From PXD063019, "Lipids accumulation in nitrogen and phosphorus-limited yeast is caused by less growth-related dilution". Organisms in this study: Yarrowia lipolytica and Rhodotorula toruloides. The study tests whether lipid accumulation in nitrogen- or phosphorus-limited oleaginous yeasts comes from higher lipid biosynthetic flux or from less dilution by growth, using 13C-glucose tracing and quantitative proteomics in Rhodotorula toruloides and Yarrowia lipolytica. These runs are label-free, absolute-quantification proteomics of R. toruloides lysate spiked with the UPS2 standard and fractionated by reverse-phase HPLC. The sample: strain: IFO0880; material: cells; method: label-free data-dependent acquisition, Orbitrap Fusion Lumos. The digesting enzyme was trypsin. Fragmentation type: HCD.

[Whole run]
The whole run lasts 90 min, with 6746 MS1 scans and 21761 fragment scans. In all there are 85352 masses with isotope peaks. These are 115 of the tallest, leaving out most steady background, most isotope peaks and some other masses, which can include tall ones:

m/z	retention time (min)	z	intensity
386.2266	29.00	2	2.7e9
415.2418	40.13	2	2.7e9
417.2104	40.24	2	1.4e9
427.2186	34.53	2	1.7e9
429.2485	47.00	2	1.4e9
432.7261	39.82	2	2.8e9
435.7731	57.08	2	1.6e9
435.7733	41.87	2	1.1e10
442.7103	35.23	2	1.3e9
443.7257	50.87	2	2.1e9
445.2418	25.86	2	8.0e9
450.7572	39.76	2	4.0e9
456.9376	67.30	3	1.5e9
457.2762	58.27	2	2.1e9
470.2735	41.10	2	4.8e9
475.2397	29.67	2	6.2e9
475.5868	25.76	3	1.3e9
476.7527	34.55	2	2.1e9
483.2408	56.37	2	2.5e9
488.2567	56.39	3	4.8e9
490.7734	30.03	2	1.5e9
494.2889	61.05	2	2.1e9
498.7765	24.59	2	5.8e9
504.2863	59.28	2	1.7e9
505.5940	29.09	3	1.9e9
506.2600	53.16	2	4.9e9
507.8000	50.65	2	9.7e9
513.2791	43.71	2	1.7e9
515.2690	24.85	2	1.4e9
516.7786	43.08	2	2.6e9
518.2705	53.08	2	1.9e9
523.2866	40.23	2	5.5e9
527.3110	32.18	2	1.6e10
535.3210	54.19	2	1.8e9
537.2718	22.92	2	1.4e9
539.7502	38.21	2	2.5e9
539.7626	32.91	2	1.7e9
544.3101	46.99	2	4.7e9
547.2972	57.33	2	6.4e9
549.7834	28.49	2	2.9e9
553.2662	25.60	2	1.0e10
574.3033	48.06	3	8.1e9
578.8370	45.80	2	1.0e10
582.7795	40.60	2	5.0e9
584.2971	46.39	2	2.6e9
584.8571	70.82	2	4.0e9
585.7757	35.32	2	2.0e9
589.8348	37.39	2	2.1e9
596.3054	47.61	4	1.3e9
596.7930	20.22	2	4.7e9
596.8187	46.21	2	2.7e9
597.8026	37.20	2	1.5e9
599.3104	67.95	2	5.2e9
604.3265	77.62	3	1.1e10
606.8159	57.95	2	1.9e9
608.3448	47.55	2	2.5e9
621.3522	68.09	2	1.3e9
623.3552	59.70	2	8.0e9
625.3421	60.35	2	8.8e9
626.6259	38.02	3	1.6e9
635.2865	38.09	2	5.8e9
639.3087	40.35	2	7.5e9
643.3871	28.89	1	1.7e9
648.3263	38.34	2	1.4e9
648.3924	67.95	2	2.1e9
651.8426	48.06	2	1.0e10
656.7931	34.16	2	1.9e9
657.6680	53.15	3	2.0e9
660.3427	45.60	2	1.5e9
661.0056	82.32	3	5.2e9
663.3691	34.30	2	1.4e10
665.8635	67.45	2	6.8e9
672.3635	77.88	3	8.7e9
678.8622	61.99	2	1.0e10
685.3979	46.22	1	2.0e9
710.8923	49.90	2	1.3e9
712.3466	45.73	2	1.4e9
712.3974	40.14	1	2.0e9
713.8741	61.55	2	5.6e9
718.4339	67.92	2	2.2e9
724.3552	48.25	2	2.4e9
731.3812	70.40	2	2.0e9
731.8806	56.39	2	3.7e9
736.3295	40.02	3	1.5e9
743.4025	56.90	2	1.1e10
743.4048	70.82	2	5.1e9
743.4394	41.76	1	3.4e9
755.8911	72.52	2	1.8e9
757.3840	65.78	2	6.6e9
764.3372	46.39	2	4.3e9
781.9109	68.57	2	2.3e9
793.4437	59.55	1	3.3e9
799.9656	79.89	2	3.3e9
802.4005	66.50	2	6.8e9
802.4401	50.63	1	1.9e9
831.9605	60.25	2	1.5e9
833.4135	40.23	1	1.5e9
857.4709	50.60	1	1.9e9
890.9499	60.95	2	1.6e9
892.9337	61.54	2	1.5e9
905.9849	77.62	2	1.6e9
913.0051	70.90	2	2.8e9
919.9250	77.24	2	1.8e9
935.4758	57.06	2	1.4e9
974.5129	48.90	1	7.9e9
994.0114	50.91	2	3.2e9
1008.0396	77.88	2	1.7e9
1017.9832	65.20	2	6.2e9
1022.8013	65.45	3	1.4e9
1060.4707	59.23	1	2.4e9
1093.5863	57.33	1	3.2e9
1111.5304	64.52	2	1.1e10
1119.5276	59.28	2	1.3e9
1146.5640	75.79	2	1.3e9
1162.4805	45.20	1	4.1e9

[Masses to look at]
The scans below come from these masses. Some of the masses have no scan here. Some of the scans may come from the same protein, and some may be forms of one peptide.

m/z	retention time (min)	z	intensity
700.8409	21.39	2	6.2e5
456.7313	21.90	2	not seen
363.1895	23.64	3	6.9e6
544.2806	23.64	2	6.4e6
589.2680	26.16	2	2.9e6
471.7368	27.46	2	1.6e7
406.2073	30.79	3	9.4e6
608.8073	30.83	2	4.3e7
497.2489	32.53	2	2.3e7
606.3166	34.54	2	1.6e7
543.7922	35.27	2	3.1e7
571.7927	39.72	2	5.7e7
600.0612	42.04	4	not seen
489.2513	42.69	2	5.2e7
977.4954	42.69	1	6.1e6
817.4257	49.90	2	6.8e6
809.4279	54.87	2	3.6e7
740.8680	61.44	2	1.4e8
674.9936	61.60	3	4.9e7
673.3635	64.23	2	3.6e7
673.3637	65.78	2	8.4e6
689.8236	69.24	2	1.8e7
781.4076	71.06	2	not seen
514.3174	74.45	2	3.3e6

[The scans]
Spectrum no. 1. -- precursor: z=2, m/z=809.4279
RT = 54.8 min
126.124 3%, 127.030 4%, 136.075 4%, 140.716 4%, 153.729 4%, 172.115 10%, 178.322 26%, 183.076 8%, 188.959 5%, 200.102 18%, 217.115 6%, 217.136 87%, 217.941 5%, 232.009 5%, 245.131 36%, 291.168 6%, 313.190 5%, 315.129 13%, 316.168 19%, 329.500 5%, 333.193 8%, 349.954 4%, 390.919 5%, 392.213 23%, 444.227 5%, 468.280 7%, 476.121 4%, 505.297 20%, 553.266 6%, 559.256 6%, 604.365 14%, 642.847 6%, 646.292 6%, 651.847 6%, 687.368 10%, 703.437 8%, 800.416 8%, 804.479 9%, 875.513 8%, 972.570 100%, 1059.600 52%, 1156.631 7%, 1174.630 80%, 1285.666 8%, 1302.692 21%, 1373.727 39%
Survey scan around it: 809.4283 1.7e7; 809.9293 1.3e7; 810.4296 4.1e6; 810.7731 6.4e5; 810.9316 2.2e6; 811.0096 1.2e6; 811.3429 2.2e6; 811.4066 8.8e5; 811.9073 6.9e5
Peak labels: 972.570 (y10); 217.136 (a2); 1174.630 (y12); 1059.600 (y11); 1373.727 (y14); 245.131 (b2); 392.213 (y4); 1302.692 (y13); 505.297 (y5); 316.168 (b3); 200.102 (int AQ); 604.365 (y6); 315.129 (int AQD); 687.368 (y14^2); 804.479 (y8); 875.513 (y9); 1285.666 (y13-NH3); 703.437 (y7); 800.416 (parent-H2O^2); 468.280 (int PATVV); 642.847 (y13-H2O^2); 646.292 (b6); 217.115 (y2-NH3); 291.168 (y3); 559.256 (b5); 651.847 (y13^2); 444.227 (b4)
What it could be:
1) MIAQDSPATVVITGSK (confidence 99%)

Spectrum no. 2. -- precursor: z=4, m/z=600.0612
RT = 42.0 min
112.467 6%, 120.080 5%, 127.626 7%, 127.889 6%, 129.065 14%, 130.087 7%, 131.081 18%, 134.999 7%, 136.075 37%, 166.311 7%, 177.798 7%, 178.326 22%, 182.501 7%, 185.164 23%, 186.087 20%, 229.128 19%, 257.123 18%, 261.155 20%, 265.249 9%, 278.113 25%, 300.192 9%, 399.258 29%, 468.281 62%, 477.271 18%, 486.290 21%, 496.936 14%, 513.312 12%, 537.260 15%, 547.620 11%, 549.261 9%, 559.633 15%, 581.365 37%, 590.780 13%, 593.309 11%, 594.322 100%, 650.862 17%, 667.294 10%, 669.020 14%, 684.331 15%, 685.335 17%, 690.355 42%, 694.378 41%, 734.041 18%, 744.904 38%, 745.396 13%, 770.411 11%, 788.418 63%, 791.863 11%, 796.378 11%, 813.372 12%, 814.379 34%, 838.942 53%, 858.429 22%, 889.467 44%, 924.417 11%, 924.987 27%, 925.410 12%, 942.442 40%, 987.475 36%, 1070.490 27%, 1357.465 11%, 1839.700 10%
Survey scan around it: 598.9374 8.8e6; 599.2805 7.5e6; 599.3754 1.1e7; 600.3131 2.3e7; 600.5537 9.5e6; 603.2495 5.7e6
Peak labels: 594.322 (y10^2); 788.418 (y14^2); 838.942 (y15^2); 889.467 (y16^2); 694.378 (y12^2); 744.904 (y13^2); 136.075 (Y immonium); 924.987 (y17^2); 131.081 (a2); 477.271 (y8^2); 650.862 (y11^2); 559.633 (y15^3); 496.936 (y13^3); 593.309 (y16^3); 549.261 (b5)
What it could be:
1) SAYNLATTSTSLPHPAQQPTRR (confidence 90%)

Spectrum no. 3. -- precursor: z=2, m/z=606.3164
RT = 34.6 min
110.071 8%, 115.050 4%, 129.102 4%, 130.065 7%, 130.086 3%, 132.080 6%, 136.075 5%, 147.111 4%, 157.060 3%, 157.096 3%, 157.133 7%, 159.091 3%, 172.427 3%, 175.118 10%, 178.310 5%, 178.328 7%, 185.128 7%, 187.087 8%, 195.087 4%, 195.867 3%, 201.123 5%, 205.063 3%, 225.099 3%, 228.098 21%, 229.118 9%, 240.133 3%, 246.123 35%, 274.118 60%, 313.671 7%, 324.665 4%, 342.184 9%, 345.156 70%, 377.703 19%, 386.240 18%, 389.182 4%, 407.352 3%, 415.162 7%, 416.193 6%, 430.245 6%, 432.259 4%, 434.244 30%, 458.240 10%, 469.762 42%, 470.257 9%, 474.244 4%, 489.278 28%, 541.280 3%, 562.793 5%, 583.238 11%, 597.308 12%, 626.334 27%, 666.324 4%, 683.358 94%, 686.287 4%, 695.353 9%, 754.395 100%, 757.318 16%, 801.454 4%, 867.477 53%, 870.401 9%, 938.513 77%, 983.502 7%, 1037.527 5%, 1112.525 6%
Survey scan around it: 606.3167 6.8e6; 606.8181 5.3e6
Peak labels: 754.395 (y8); 683.358 (y7); 938.513 (y10); 345.156 (b3); 274.118 (b2); 867.477 (y9); 469.762 (y10^2); 246.123 (a2); 434.244 (y9^2); 489.278 (y5); 626.334 (y6); 377.703 (y8^2); 597.308 (parent-H2O^2); 175.118 (y1); 458.240 (b4); 342.184 (y7^2); 110.071 (H immonium); 157.133 (int AL-CO); 313.671 (y6^2); 185.128 (int AL); 430.245 (a4); 562.793 (y11^2); 1037.527 (b11); 666.324 (y7-NH3); 195.087 (int GH); 432.259 (y4); 159.091 (W immonium)
What it could be:
1) SWALAGHGSVAR (confidence 99%)

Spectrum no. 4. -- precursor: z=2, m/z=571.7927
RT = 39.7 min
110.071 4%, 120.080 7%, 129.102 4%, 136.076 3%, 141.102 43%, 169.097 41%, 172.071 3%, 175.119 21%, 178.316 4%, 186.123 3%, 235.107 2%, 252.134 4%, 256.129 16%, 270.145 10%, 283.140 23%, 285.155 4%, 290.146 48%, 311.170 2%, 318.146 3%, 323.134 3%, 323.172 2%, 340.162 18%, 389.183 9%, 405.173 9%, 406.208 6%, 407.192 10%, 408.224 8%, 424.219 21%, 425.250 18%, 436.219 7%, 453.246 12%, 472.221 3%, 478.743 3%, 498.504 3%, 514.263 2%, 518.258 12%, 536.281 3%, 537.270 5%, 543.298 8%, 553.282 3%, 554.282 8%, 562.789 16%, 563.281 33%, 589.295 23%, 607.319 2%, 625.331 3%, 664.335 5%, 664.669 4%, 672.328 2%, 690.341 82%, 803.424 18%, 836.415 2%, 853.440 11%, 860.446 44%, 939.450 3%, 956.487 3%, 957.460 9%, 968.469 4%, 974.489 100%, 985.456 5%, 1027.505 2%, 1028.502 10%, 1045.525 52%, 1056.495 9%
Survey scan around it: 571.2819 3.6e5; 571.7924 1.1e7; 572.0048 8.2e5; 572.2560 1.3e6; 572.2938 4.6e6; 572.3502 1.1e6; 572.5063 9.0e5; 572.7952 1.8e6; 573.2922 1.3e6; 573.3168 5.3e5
Peak labels: 974.489 (y9); 690.341 (y6); 1045.525 (y10); 290.146 (y2); 860.446 (y8); 141.102 (a2); 169.097 (b2); 563.281 (parent-NH3^2); 283.140 (b3); 589.295 (y5); 175.119 (y1); 425.250 (a5); 803.424 (y7); 340.162 (b4); 562.789 (parent-H2O^2); 453.246 (b5); 518.258 (y4); 853.440 (b9); 1028.502 (y10-NH3); 957.460 (y9-NH3); 405.173 (y3); 436.219 (b5-NH3); 537.270 (b6-NH3); 285.155 (int NGL); 968.469 (b10); 478.743 (y9-H2O^2); 536.281 (b6-H2O); 956.487 (y9-H2O); 323.134 (b4-NH3); 172.071 (int NG); 625.331 (b7); 672.328 (y6-H2O); 836.415 (b9-NH3); 514.263 (y10-H2O^2); 607.319 (b7-H2O)
What it could be:
1) PANGLTALDDR (confidence 99%)

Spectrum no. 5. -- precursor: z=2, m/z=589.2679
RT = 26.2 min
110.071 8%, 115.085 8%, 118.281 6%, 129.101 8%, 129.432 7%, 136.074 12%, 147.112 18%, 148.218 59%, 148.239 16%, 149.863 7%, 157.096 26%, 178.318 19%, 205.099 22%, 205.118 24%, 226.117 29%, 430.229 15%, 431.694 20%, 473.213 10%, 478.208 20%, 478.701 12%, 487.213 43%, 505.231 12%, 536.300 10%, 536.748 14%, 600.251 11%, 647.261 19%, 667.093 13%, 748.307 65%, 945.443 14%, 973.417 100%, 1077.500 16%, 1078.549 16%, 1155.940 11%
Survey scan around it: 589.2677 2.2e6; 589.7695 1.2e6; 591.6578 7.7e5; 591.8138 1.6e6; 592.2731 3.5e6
Peak labels: 973.417 (b8); 748.307 (b6); 487.213 (b8^2); 226.117 (int PQ); 205.118 (y2); 205.099 (a2); 478.208 (b8-H2O^2); 647.261 (b5); 430.229 (y4); 536.748 (b9^2); 945.443 (y8); 478.701 (b8-NH3^2); 136.074 (Y immonium); 110.071 (H immonium)
What it could be:
1) TMYHNTPQVS (confidence 99%)

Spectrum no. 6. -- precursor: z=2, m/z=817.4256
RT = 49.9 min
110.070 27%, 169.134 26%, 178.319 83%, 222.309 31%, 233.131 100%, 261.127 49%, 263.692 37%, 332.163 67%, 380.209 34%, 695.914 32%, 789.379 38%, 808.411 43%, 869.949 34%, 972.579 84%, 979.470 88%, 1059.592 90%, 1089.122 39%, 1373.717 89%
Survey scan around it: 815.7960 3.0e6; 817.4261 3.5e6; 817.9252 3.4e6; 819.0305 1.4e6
Relative to scan 1, the neutral mass is about 16.00 Da heavier. Recurring here: scan 1's y10, y11 and y14. Moved by the same mass: that scan's b2 to 261.127, b3 to 332.163.
Peak labels: 233.131 (a2); 1059.592 (y11); 1373.717 (y14); 972.579 (y10); 332.163 (b3); 261.127 (b2); 808.411 (parent-H2O^2)
What it could be:
1) M[Oxidation]IAQDSPATVVITGSK (confidence 90%)

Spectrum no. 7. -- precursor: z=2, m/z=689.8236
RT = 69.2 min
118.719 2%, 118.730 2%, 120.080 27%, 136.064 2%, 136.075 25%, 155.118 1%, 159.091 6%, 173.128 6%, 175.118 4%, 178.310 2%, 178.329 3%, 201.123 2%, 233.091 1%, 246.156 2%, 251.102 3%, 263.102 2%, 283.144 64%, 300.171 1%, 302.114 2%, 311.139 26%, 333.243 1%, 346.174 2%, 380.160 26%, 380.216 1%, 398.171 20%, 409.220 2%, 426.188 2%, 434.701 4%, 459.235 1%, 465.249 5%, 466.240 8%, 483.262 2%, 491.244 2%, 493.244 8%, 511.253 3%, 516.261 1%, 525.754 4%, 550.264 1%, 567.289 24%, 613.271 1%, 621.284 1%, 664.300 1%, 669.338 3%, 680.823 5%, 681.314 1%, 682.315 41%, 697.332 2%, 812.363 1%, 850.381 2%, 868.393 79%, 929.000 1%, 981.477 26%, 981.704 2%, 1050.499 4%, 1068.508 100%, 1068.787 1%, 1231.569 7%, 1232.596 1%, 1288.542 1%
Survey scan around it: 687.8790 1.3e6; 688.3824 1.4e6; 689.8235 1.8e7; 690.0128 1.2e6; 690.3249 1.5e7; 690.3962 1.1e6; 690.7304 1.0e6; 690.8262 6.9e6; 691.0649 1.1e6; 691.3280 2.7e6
Peak labels: 1068.508 (y9); 868.393 (y7); 283.144 (a2); 682.315 (y6); 120.080 (F immonium); 981.477 (y8); 311.139 (b2); 380.160 (b3-H2O); 136.075 (Y immonium); 567.289 (y5); 398.171 (b3); 466.240 (y4); 493.244 (b4-H2O); 1231.569 (y10); 159.091 (W immonium); 173.128 (int SL-CO); 680.823 (parent-H2O^2); 525.754 (y9-H2O^2); 1050.499 (y9-H2O); 175.118 (y1); 434.701 (y7^2); 669.338 (a5); 511.253 (b4); 251.102 (int YS); 426.188 (y7-NH3^2); 201.123 (int SL); 483.262 (a4); 850.381 (y7-H2O); 246.156 (y2); 302.114 (int WD); 697.332 (b5); 491.244 (y8^2); 409.220 (y3); 300.171 (int LW); 550.264 (y5-NH3); 812.363 (b6); 233.091 (int YS-H2O); 681.314 (parent-NH3^2); 664.300 (y6-H2O)
What it could be:
1) FYSLWDTGYAR (confidence 99%)

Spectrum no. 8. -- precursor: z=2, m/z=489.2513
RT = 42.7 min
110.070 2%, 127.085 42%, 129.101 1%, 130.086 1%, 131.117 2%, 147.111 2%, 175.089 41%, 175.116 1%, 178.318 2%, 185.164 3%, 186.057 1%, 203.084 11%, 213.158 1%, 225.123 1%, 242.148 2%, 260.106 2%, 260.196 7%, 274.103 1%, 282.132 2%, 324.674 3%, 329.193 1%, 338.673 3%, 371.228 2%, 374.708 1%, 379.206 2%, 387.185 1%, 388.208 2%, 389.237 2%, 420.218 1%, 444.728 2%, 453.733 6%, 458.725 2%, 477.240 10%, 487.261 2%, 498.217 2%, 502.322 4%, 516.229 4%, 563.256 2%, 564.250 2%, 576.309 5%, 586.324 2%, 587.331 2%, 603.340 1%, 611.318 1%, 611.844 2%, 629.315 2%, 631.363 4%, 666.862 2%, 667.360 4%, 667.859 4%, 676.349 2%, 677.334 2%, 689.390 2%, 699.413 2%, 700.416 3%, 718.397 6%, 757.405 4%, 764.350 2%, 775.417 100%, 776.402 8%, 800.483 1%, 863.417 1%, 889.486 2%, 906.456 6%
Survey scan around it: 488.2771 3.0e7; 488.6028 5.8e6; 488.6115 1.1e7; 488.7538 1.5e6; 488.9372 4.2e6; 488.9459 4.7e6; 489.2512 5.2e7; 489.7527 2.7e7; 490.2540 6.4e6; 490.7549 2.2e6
Peak labels: 775.417 (y7); 175.089 (a2); 203.084 (b2); 260.196 (y2); 718.397 (y6); 453.733 (y8^2); 906.456 (y8); 502.322 (y4); 757.405 (y7-H2O); 631.363 (y5); 389.237 (y3); 147.111 (y1); 260.106 (b3); 388.208 (y7^2); 371.228 (y3-H2O); 379.206 (y7-H2O^2); 444.728 (y8-H2O^2); 274.103 (int GSE); 129.101 (y1-H2O); 387.185 (int GSEL); 130.086 (y1-NH3)
What it could be:
1) AMGSELELK (confidence 99%)
Another precursor seems to contribute: LQEGVHVIVGTPGR (3+, m/z 487.94): 242.148 (b2); 329.193 (y3); 487.261 (y5); 586.324 (y6); 699.413 (y7)

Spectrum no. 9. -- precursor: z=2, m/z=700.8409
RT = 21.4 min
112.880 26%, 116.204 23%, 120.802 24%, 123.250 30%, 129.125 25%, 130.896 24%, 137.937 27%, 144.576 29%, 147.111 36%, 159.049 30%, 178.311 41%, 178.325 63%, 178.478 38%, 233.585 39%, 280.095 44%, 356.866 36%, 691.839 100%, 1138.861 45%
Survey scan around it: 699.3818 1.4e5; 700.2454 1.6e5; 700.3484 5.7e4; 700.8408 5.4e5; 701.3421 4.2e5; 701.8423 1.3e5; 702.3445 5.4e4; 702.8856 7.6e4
Peak labels: none
What it could be: unknown

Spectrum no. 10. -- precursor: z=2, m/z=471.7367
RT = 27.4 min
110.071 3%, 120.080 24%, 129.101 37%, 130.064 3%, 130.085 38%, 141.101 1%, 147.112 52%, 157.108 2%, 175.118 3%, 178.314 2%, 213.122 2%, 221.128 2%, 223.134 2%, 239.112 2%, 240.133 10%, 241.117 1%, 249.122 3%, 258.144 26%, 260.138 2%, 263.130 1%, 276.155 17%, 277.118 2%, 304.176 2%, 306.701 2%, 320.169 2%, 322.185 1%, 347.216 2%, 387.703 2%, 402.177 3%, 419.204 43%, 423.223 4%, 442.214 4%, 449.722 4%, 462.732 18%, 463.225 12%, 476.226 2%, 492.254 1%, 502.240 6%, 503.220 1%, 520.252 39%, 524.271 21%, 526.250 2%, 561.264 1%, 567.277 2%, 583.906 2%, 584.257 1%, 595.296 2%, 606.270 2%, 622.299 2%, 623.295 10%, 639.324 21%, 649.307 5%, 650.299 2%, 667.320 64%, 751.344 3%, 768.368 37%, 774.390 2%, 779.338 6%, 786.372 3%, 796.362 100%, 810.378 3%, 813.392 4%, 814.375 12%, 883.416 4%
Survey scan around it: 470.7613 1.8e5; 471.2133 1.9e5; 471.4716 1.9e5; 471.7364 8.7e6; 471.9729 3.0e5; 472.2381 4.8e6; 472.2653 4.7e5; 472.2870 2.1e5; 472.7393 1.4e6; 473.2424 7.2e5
Peak labels: 796.362 (b6); 667.320 (b5); 147.112 (y1); 419.204 (b3); 520.252 (b4); 130.085 (y1-NH3); 129.101 (y1-H2O); 768.368 (a6); 258.144 (y2-H2O); 120.080 (F immonium); 639.324 (a5); 524.271 (y4); 462.732 (parent-H2O^2); 276.155 (y2); 463.225 (parent-NH3^2); 502.240 (b4-H2O); 779.338 (b6-NH3); 649.307 (b5-H2O); 423.223 (y3); 786.372 (y6); 402.177 (b3-NH3); 249.122 (int TF); 650.299 (b5-NH3); 304.176 (b2); 221.128 (int TF-CO); 277.118 (int FE); 492.254 (a4); 503.220 (b4-NH3)
What it could be:
1) RFDTFEK (confidence 99%)

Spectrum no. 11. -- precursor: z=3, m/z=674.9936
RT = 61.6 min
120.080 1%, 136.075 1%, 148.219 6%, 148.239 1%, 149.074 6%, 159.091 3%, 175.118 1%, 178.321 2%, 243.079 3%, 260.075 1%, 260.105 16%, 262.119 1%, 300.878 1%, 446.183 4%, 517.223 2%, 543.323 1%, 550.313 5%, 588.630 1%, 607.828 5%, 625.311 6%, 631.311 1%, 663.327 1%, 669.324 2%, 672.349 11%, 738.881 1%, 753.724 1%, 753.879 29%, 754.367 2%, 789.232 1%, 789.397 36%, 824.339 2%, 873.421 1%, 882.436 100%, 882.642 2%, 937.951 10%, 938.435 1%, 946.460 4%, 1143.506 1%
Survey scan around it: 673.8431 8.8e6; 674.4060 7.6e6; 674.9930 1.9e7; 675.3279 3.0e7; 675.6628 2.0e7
Peak labels: 882.436 (y15^2); 789.397 (y14^2); 753.879 (y13^2); 260.105 (b2); 672.349 (y12^2); 937.951 (y16-NH3^2); 550.313 (y10^2); 607.828 (y11^2); 446.183 (b3); 946.460 (y16^2); 243.079 (b2-NH3); 159.091 (W immonium); 517.223 (b4); 631.311 (y16^3); 588.630 (y15^3); 136.075 (Y immonium); 175.118 (y1); 543.323 (y5)
What it could be:
1) MQWAYEDITEGRPALSR (confidence 99%)

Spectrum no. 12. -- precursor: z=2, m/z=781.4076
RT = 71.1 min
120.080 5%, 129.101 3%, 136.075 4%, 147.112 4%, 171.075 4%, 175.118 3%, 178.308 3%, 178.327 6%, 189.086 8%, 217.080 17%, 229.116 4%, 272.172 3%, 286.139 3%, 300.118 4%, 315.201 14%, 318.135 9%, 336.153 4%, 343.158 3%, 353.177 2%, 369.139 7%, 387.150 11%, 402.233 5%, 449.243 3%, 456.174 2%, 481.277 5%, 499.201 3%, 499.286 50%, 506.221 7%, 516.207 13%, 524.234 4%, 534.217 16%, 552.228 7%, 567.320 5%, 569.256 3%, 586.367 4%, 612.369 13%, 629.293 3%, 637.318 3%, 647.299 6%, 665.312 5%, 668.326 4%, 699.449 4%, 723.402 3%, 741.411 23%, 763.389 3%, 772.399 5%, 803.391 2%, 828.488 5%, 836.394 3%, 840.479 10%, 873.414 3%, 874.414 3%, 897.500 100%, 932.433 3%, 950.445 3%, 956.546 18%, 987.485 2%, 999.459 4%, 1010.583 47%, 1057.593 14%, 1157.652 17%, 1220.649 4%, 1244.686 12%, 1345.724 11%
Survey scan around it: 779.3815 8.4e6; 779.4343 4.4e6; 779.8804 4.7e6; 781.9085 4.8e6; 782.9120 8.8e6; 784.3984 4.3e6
Peak labels: 897.500 (y9); 499.286 (y5); 1010.583 (y10); 741.411 (y7); 217.080 (b2); 1157.652 (y11); 534.217 (b5-H2O); 315.201 (y3); 612.369 (y6); 1244.686 (y12); 387.150 (b4-H2O); 1345.724 (y13); 840.479 (y8); 189.086 (a2); 552.228 (b5); 647.299 (b6-H2O); 120.080 (F immonium); 402.233 (y4); 665.312 (b6); 772.399 (parent-H2O^2); 481.277 (y5-H2O); 336.153 (int TSF); 524.234 (a5); 300.118 (b3-H2O); 147.112 (y1); 229.116 (int VE); 286.139 (int GVE); 129.101 (y1-H2O); 950.445 (b9); 723.402 (y7-H2O); 637.318 (a6); 932.433 (b9-H2O); 803.391 (b8-H2O)
What it could be:
1) SETSFIGVEIPSPAK (confidence 99%)

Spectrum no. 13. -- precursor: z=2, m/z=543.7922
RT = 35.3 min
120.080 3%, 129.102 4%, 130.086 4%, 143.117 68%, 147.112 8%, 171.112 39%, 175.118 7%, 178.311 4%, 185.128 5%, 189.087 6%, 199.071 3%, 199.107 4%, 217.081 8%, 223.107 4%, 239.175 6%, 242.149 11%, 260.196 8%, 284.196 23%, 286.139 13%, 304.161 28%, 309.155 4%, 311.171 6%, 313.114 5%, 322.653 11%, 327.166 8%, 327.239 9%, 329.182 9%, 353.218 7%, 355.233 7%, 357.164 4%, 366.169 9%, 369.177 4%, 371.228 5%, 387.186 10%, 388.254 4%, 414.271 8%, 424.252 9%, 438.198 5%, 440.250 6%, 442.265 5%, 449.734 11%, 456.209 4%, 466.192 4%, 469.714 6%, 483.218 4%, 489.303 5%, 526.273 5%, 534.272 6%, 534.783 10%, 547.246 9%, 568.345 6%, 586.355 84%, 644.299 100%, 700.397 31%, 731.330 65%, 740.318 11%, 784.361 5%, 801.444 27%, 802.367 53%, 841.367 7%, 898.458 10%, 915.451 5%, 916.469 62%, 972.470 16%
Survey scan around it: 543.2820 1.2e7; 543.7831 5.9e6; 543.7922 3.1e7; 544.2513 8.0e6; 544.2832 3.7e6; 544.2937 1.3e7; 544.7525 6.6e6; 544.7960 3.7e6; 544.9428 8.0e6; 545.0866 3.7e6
Peak labels: 586.355 (y5); 143.117 (a2); 916.469 (y8); 171.112 (b2); 700.397 (y6); 801.444 (y7); 286.139 (b3); 242.149 (int QI); 449.734 (y8-H2O^2); 387.186 (b4); 898.458 (y8-H2O); 534.783 (parent-H2O^2); 147.112 (y1); 217.081 (int DT); 260.196 (y2); 327.166 (int PTQ); 189.087 (int DT-CO); 440.250 (int PTQI); 568.345 (y5-H2O); 371.228 (y3-NH3); 489.303 (y4); 199.107 (int PT); 369.177 (b4-H2O); 130.086 (y1-NH3); 309.155 (int PTQ-H2O); 388.254 (y3); 483.218 (b5-H2O); 129.102 (y1-H2O); 199.071 (int DT-H2O)
What it could be:
1) GLDTNPTQIK (confidence 99%)
Another precursor seems to contribute: LGLASPGADER (2+, m/z 543.28): 175.118 (y1); 284.196 (b3); 304.161 (y2); 355.233 (b4); 442.265 (b5); 547.246 (y5); 644.299 (y6); 731.330 (y7); 802.367 (y8); 915.451 (y9); 972.470 (y10)

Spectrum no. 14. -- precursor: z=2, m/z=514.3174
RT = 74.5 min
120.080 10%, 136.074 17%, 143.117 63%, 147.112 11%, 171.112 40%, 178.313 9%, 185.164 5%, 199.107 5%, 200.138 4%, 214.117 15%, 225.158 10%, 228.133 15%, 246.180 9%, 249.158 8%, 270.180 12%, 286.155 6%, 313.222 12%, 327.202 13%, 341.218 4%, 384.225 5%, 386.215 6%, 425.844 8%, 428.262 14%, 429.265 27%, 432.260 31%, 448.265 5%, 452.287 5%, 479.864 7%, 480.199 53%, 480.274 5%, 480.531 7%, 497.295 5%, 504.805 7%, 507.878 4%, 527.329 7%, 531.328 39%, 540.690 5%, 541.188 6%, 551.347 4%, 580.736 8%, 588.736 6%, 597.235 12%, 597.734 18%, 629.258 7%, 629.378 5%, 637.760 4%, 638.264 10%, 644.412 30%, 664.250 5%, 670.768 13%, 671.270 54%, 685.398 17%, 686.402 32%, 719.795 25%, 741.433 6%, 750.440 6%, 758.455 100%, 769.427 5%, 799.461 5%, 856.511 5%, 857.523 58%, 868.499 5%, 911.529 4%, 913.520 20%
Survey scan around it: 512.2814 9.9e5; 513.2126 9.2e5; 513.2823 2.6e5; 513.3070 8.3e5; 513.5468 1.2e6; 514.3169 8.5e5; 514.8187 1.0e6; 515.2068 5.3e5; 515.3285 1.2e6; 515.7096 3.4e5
Peak labels: 758.455 (y6); 143.117 (a2); 857.523 (y7); 171.112 (b2); 531.328 (y4); 432.260 (y3); 644.412 (y5); 429.265 (y7^2); 214.117 (int VN); 228.133 (int NI); 327.202 (int LVN); 270.180 (b3); 147.112 (y1); 246.180 (y2); 286.155 (int VW); 741.433 (y6-NH3); 384.225 (b4); 200.138 (int NI-CO)
What it could be:
1) GLVNIVWVK (confidence 99%)

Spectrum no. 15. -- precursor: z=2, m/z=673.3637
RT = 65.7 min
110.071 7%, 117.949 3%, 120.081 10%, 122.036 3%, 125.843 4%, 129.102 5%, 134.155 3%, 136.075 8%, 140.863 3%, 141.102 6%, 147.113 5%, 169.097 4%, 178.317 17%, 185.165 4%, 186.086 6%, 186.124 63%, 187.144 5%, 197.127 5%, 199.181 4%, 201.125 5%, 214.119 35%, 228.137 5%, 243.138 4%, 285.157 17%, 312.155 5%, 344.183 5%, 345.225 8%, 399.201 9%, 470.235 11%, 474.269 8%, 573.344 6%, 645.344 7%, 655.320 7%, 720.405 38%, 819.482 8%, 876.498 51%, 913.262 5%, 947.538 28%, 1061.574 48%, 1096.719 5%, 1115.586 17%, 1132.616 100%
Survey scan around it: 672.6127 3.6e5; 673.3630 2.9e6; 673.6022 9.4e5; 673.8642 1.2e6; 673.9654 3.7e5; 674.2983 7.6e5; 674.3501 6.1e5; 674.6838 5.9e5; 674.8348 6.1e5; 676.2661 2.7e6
Peak labels: 1132.616 (y11); 186.124 (a2); 876.498 (y8); 1061.574 (y10); 720.405 (y6); 214.119 (b2); 947.538 (y9); 1115.586 (y11-NH3); 285.157 (b3); 470.235 (b5); 120.081 (F immonium); 399.201 (b4); 474.269 (y4); 345.225 (y3); 819.482 (y7); 573.344 (y5); 228.137 (int AGV)
What it could be:
1) NVANAGVFVELGR (confidence 99%)

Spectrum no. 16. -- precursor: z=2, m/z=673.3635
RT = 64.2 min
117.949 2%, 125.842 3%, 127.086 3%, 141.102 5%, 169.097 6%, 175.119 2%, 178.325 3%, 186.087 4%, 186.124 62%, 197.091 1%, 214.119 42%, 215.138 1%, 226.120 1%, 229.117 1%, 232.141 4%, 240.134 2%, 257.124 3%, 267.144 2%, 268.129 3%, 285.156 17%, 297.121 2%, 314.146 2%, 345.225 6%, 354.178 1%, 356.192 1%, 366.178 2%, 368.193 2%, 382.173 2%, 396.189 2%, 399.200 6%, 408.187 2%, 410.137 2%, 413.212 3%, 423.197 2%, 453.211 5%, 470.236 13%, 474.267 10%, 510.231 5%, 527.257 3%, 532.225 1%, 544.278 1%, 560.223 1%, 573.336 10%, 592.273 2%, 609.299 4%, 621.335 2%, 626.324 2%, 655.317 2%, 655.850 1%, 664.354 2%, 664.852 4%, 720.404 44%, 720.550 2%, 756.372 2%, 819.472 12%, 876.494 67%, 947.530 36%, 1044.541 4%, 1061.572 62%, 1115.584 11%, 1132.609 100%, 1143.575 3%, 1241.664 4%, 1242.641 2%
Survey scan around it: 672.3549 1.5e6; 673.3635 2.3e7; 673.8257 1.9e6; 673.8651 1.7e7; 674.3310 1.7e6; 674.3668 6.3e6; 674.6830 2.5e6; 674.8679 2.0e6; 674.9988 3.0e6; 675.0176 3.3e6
Same precursor as scan 15, but 2 min earlier. The peaks in common include that scan's y4, y5, y6, y7, y8, y9, y10 and y11.
Peak labels: 1132.609 (y11); 876.494 (y8); 186.124 (a2); 1061.572 (y10); 720.404 (y6); 214.119 (b2); 947.530 (y9); 285.156 (b3); 470.236 (b5); 819.472 (y7); 1115.584 (y11-NH3); 474.267 (y4); 573.336 (y5); 399.200 (b4); 345.225 (y3); 510.231 (b6-NH3); 453.211 (b5-NH3); 232.141 (y2); 609.299 (b7-NH3); 664.852 (parent-NH3^2); 186.087 (int AN); 1044.541 (y10-NH3); 268.129 (b3-NH3); 527.257 (b6); 257.124 (int ANA); 175.119 (y1); 664.354 (parent-H2O^2); 382.173 (b4-NH3); 626.324 (b7); 756.372 (b8-NH3); 267.144 (b3-H2O); 314.146 (int ANAG); 229.117 (int VE); 197.091 (b2-NH3); 356.192 (int VANA)
What it could be:
1) NVANAGVFVELGR (confidence 99%)

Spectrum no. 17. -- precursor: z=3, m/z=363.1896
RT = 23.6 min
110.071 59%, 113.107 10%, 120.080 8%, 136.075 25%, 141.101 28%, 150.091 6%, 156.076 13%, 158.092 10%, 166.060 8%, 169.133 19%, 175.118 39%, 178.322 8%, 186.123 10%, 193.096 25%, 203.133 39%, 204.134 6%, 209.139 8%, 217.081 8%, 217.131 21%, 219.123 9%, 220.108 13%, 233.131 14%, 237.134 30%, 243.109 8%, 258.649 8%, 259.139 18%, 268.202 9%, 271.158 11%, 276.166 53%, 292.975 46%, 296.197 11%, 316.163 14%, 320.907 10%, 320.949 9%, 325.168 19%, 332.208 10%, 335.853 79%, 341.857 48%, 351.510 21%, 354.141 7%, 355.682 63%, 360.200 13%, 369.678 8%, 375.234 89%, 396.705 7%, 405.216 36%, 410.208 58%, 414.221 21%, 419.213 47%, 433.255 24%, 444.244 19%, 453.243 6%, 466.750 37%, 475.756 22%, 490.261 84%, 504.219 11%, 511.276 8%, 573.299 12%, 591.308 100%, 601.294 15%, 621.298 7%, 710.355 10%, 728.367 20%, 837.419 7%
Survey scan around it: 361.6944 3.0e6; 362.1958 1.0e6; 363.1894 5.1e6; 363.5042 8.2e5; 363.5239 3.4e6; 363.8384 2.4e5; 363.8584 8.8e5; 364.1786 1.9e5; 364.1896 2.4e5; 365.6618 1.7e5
Peak labels: 591.308 (y5); 375.234 (y3); 490.261 (y4); 355.682 (y6-H2O^2); 110.071 (H immonium); 276.166 (y2); 341.857 (parent-CH4SO^3); 175.118 (y1); 405.216 (y7-H2O^2); 237.134 (int VH); 433.255 (b4-CH4SO); 414.221 (y7^2); 728.367 (y6); 259.139 (y2-NH3); 233.131 (a2); 573.299 (y5-H2O); 296.197 (b3-CH4SO); 158.092 (y1-NH3); 710.355 (y6-H2O); 209.139 (int VH-CO); 217.081 (int TD); 354.141 (int HTD)
What it could be:
1) M[Oxidation]LVHTDVTR (confidence 99%)

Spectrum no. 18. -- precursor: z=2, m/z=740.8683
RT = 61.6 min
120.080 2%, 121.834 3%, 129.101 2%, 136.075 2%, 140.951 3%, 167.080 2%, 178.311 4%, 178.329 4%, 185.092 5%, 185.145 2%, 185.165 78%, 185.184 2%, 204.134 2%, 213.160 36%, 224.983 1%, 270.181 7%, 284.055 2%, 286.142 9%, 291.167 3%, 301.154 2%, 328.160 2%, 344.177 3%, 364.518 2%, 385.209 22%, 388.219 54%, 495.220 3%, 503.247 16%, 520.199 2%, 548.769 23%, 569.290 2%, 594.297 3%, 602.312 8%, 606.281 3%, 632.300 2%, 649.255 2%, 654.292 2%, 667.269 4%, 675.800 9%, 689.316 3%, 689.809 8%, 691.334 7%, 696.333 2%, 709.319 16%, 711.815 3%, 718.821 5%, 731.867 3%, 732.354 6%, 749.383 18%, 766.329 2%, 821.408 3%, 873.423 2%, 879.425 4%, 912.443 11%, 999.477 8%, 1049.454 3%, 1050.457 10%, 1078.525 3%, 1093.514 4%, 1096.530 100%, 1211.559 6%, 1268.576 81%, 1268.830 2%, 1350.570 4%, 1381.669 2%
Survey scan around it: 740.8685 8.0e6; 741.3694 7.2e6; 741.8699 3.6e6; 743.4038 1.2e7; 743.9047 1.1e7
Peak labels: 1096.530 (y10); 1268.576 (y12); 185.165 (a2); 388.219 (y4); 213.160 (b2); 548.769 (y10^2); 385.209 (b4); 749.383 (y7); 709.319 (int PSYFVD); 503.247 (y5); 912.443 (y8); 286.142 (int IGD); 999.477 (y9); 602.312 (y6); 691.334 (y13^2); 270.181 (b3); 1211.559 (y11); 732.354 (b7); 185.092 (int PS); 879.425 (b8); 1093.514 (b10); 606.281 (y11^2); 1078.525 (y10-H2O); 495.220 (int PSYF); 291.167 (y3); 731.867 (parent-H2O^2); 129.101 (y1-H2O); 1381.669 (y13); 569.290 (b6); 136.075 (Y immonium); 120.080 (F immonium); 167.080 (int PS-H2O); 204.134 (y2)
What it could be:
1) VIGDPSYFVDPSGK (confidence 99%)

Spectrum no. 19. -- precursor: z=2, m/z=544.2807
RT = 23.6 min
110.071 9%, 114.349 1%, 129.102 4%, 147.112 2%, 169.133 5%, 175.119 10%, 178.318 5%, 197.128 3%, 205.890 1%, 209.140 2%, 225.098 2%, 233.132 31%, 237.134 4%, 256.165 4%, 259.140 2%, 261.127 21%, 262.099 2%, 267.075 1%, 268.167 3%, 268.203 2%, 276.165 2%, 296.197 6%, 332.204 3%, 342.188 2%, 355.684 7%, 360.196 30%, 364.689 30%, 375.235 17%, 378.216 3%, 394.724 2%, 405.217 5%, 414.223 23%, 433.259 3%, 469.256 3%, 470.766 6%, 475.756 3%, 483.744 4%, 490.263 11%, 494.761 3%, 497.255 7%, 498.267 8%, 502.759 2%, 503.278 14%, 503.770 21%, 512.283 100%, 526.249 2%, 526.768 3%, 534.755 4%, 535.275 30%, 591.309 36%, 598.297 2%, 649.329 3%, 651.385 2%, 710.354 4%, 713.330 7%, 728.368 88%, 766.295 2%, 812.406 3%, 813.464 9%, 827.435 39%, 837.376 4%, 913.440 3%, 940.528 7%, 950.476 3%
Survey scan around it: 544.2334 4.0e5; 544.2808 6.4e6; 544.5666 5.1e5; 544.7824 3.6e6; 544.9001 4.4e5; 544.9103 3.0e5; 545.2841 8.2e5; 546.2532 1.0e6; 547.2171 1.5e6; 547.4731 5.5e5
Same neutral mass as scan 17, at another charge and at about the same time. Shared peaks include that scan's y1, y2, y3, y4, y5, y6 and y7^2.
Peak labels: 512.283 (parent-CH4SO^2); 728.368 (y6); 827.435 (y7); 591.309 (y5); 233.132 (a2); 360.196 (b3); 364.689 (y6^2); 535.275 (parent-H2O^2); 414.223 (y7^2); 261.127 (b2); 375.235 (y3); 490.263 (y4); 175.119 (y1); 110.071 (H immonium); 355.684 (y6-H2O^2); 497.255 (b4); 940.528 (y8); 713.330 (b6); 296.197 (b3-CH4SO); 470.766 (y8^2); 405.217 (y7-H2O^2); 710.354 (y6-H2O); 237.134 (int VH); 197.128 (b2-CH4SO); 469.256 (a4); 433.259 (b4-CH4SO); 812.406 (b7); 649.329 (b6-CH4SO); 913.440 (b8); 332.204 (a3); 276.165 (y2); 259.140 (y2-NH3); 209.140 (int VH-CO); 598.297 (b5); 342.188 (b3-H2O)
What it could be:
1) M[Oxidation]LVHTDVTR (confidence 99%)

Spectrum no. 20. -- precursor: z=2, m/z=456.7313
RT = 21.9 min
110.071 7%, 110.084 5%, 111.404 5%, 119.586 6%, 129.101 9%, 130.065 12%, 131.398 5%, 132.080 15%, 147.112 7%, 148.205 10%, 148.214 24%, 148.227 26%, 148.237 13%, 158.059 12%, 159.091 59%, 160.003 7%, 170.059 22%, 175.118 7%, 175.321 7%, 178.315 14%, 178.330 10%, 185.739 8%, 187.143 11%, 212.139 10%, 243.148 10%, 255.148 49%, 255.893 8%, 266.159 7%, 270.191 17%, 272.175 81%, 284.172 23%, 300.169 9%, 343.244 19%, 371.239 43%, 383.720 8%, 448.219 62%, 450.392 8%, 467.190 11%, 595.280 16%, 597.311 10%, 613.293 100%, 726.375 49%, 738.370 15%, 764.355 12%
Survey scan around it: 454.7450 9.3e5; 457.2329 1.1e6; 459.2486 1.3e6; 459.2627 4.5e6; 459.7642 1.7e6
Peak labels: 613.293 (y5); 272.175 (a2); 448.219 (parent-NH3^2); 159.091 (W immonium); 726.375 (y6); 284.172 (y2); 595.280 (y5-H2O); 467.190 (int AEEH); 129.101 (y1-H2O); 300.169 (b2); 110.071 (H immonium); 147.112 (y1); 266.159 (y2-H2O)
What it could be:
1) WLAEEHK (confidence 45%)
2) something unlisted (confidence 55%)

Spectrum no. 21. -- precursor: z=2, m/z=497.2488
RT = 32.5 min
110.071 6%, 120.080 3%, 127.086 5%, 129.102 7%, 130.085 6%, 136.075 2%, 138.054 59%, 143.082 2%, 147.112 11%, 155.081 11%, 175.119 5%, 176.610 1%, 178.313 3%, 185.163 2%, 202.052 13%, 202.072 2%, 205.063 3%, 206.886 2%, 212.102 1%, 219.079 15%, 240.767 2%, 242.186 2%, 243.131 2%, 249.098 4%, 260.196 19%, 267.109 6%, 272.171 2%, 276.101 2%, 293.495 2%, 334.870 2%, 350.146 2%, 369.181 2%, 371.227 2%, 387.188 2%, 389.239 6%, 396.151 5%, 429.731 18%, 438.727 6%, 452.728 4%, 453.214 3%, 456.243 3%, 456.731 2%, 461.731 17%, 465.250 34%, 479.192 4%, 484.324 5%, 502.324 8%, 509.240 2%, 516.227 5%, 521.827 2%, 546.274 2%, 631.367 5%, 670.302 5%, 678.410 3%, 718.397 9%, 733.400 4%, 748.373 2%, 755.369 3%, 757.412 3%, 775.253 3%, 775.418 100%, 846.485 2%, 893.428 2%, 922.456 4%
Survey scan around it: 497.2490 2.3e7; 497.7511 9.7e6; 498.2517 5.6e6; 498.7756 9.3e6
Compared with scan 8, the neutral mass is about 16.00 Da heavier. The peaks in common include that scan's y1, y2, y3, y4, y5, y6 and y7. Moved by the same mass, divided by the ion's charge: scan 8's b2 to 219.079, b3 to 276.101, y8 to 922.456, y8^2 to 461.731.
Peak labels: 775.418 (y7); 465.250 (parent-CH4SO^2); 260.196 (y2); 429.731 (y8-CH4SO^2); 461.731 (y8^2); 219.079 (b2); 155.081 (b2-CH4SO); 147.112 (y1); 718.397 (y6); 502.324 (y4); 129.102 (y1-H2O); 130.085 (y1-NH3); 389.239 (y3); 670.302 (b7-CH4SO); 631.367 (y5); 452.728 (y8-H2O^2); 922.456 (y8); 453.214 (y8-NH3^2); 205.063 (int M[Oxidation]G); 757.412 (y7-H2O); 242.186 (y2-H2O); 387.188 (int GSEL); 371.227 (y3-H2O); 243.131 (int EL); 276.101 (b3); 212.102 (b3-CH4SO)
What it could be:
1) AM[Oxidation]GSELELK (confidence 99%)

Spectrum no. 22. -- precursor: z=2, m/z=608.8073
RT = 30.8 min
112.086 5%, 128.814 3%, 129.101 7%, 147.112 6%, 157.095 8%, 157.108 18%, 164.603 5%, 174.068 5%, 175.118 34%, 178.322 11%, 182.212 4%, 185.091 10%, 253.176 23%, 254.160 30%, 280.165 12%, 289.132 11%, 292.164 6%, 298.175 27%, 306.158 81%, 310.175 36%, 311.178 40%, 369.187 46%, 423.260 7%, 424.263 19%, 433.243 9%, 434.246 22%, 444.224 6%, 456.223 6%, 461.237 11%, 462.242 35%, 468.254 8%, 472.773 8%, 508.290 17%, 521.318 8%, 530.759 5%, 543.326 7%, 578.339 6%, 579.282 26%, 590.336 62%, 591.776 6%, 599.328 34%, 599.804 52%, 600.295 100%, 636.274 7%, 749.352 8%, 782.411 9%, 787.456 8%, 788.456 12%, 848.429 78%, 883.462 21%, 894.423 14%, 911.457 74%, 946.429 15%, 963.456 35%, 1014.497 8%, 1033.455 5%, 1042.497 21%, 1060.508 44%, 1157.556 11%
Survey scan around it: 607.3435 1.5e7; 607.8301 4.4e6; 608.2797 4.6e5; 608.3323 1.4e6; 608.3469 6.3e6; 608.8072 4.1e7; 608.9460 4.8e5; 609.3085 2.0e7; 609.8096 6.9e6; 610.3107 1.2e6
Peak labels: 600.295 (parent-NH3^2); 306.158 (y2); 848.429 (y7); 911.457 (b8); 599.804 (parent-H2O^2); 369.187 (b3); 1060.508 (y9); 963.456 (y8); 175.118 (y1); 254.160 (b2); 1042.497 (b9); 883.462 (a8); 157.108 (y1-H2O); 946.429 (y8-NH3); 894.423 (b8-NH3); 289.132 (y2-NH3); 782.411 (b7); 1014.497 (a9); 749.352 (y6); 468.254 (b4); 636.274 (y5); 530.759 (y9^2); 112.086 (R-NH3 immonium)
What it could be:
1) RPDVLSNEMR (confidence 99%)

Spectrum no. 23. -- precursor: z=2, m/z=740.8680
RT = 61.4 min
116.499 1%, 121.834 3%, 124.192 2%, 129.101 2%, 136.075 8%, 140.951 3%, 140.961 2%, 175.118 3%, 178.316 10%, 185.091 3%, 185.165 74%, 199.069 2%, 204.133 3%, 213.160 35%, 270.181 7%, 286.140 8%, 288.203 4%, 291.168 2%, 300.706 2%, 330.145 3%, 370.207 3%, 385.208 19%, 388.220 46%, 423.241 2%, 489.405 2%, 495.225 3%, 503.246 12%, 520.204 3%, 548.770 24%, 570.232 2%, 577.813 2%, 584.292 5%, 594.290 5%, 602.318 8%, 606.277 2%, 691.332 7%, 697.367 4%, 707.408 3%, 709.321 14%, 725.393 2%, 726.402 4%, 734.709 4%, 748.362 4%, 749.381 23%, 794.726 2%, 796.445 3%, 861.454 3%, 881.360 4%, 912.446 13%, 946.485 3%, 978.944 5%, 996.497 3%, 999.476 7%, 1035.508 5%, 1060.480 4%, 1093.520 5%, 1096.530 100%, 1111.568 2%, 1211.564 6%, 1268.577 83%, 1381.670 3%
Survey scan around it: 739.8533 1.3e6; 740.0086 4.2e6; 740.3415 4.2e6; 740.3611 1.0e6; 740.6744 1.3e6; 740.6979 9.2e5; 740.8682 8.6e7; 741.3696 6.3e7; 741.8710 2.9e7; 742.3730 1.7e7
Same precursor as scan 18 and at about the same time. Shared peaks include scan 18's y9, y10, y10^2, y11, y11^2, y12, y13 and y13^2.
Peak labels: 1096.530 (y10); 1268.577 (y12); 185.165 (a2); 388.220 (y4); 213.160 (b2); 548.770 (y10^2); 749.381 (y7); 385.208 (b4); 709.321 (int PSYFVD); 912.446 (y8); 503.246 (y5); 136.075 (Y immonium); 286.140 (int IGD); 602.318 (y6); 999.476 (y9); 691.332 (y13^2); 270.181 (b3); 1211.564 (y11); 1093.520 (b10); 594.290 (int PSYFV); 185.091 (int PS); 1381.670 (y13); 204.133 (y2); 495.225 (int PSYF); 370.207 (y4-H2O); 291.168 (y3); 606.277 (y11^2); 129.101 (y1-H2O)
What it could be:
1) VIGDPSYFVDPSGK (confidence 99%)

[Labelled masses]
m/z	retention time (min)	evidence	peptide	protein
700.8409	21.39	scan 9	unknown	-
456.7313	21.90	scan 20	WLAEEHK (only a guess)	BY PROTMAP: gi|647395595|emb|CDR37142.1| RHTO0S02e11188g1_1 [Rhodosporidium toruloides] (A0A0K3C5X3), if the peptide is right
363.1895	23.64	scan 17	M[Oxidation]LVHTDVTR	Rab GDP dissociation inhibitor (A0A061B2M6)
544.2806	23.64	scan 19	M[Oxidation]LVHTDVTR	Rab GDP dissociation inhibitor (A0A061B2M6)
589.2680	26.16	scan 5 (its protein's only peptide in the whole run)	TMYHNTPQVS	COQ5 (rests on one peptide)
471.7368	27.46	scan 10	RFDTFEK	BY PROTMAP: gi|647395595|emb|CDR37142.1| RHTO0S02e11188g1_1 [Rhodosporidium toruloides] (A0A0K3C5X3)
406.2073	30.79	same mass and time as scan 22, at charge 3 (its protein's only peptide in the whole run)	RPDVLSNEMR	AP complex subunit beta (A0A061BE65) (rests on one peptide)
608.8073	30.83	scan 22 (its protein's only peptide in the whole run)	RPDVLSNEMR	AP complex subunit beta (A0A061BE65) (rests on one peptide)
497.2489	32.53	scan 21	AM[Oxidation]GSELELK	Rab GDP dissociation inhibitor (A0A061B2M6)
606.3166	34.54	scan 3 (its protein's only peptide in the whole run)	SWALAGHGSVAR	Zinc finger, C2H2-type domain containing protein, transcription factor (A0A511KKR7) (rests on one peptide)
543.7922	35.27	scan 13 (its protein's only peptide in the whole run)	GLDTNPTQIK	RHTO0S07e07426g1_1 (A0A061AZV3) (rests on one peptide)
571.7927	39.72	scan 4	PANGLTALDDR	U3 snoRNP-associated protein Rrp5 (A0A2T0ABG3)
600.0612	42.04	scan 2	SAYNLATTSTSLPHPAQQPTRR	BY PROTMAP: gi|647395595|emb|CDR37142.1| RHTO0S02e11188g1_1 [Rhodosporidium toruloides] (A0A0K3C5X3)
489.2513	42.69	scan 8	AMGSELELK	Rab GDP dissociation inhibitor (A0A061B2M6)
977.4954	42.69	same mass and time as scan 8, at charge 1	AMGSELELK	Rab GDP dissociation inhibitor (A0A061B2M6)
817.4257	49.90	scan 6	M[Oxidation]IAQDSPATVVITGSK	Short-chain dehydrogenase (A0A0K3CC86)
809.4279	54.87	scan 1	MIAQDSPATVVITGSK	Short-chain dehydrogenase (A0A0K3CC86)
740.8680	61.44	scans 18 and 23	VIGDPSYFVDPSGK	Rab GDP dissociation inhibitor (A0A061B2M6)
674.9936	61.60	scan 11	MQWAYEDITEGRPALSR	Short-chain dehydrogenase (A0A0K3CC86)
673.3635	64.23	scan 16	NVANAGVFVELGR	U3 snoRNP-associated protein Rrp5 (A0A2T0ABG3)
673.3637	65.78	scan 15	NVANAGVFVELGR	U3 snoRNP-associated protein Rrp5 (A0A2T0ABG3)
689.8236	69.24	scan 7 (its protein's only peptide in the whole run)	FYSLWDTGYAR	Dolichyl-diphosphooligosaccharide--protein glycosyltransferase subunit STT3 (A0A061BJS2) (rests on one peptide)
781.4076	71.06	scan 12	SETSFIGVEIPSPAK	BY PROTMAP: gi|342320560|gb|EGU12500.1| Proteophosphoglycan ppg4 [Rhodotorula glutinis ATCC 204091] (A0A0K3CGV6)
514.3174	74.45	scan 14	GLVNIVWVK	BY PROTMAP: gi|342320560|gb|EGU12500.1| Proteophosphoglycan ppg4 [Rhodotorula glutinis ATCC 204091] (A0A0K3CGV6)

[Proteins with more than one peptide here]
- Scans 1, 6 and 11: 2 peptides of Short-chain dehydrogenase (FGENESH: predicted gene_3.544, A0A0K3CC86). These scans cover residues 141-156 and 263-279 of its 299 residues.
- Scans 2 and 10: 2 peptides of BY PROTMAP: gi|647395595|emb|CDR37142.1| RHTO0S02e11188g1_1 [Rhodosporidium toruloides] (FGENESH: predicted gene_1.99, A0A0K3C5X3). These scans cover residues 75-96 and 522-528 of its 658 residues. Scan 20 may belong here too.
- Scans 4, 15 and 16: 2 peptides of U3 snoRNP-associated protein Rrp5 (AAT19DRAFT_14371, A0A2T0ABG3). These scans cover residues 970-982 and 1267-1277 of its 1560 residues.
- Scans 8, 17, 18, 19, 21 and 23: 3 peptides of Rab GDP dissociation inhibitor (RHTO0S_08e04852g, A0A061B2M6). These scans cover residues 88-96, 279-292 and 434-442 of its 452 residues.
- Scans 12 and 14: 2 peptides of BY PROTMAP: gi|342320560|gb|EGU12500.1| Proteophosphoglycan ppg4 [Rhodotorula glutinis ATCC 204091] (FGENESH: predicted gene_7.58, A0A0K3CGV6). These scans cover residues 897-911 and 1418-1426 of its 1448 residues.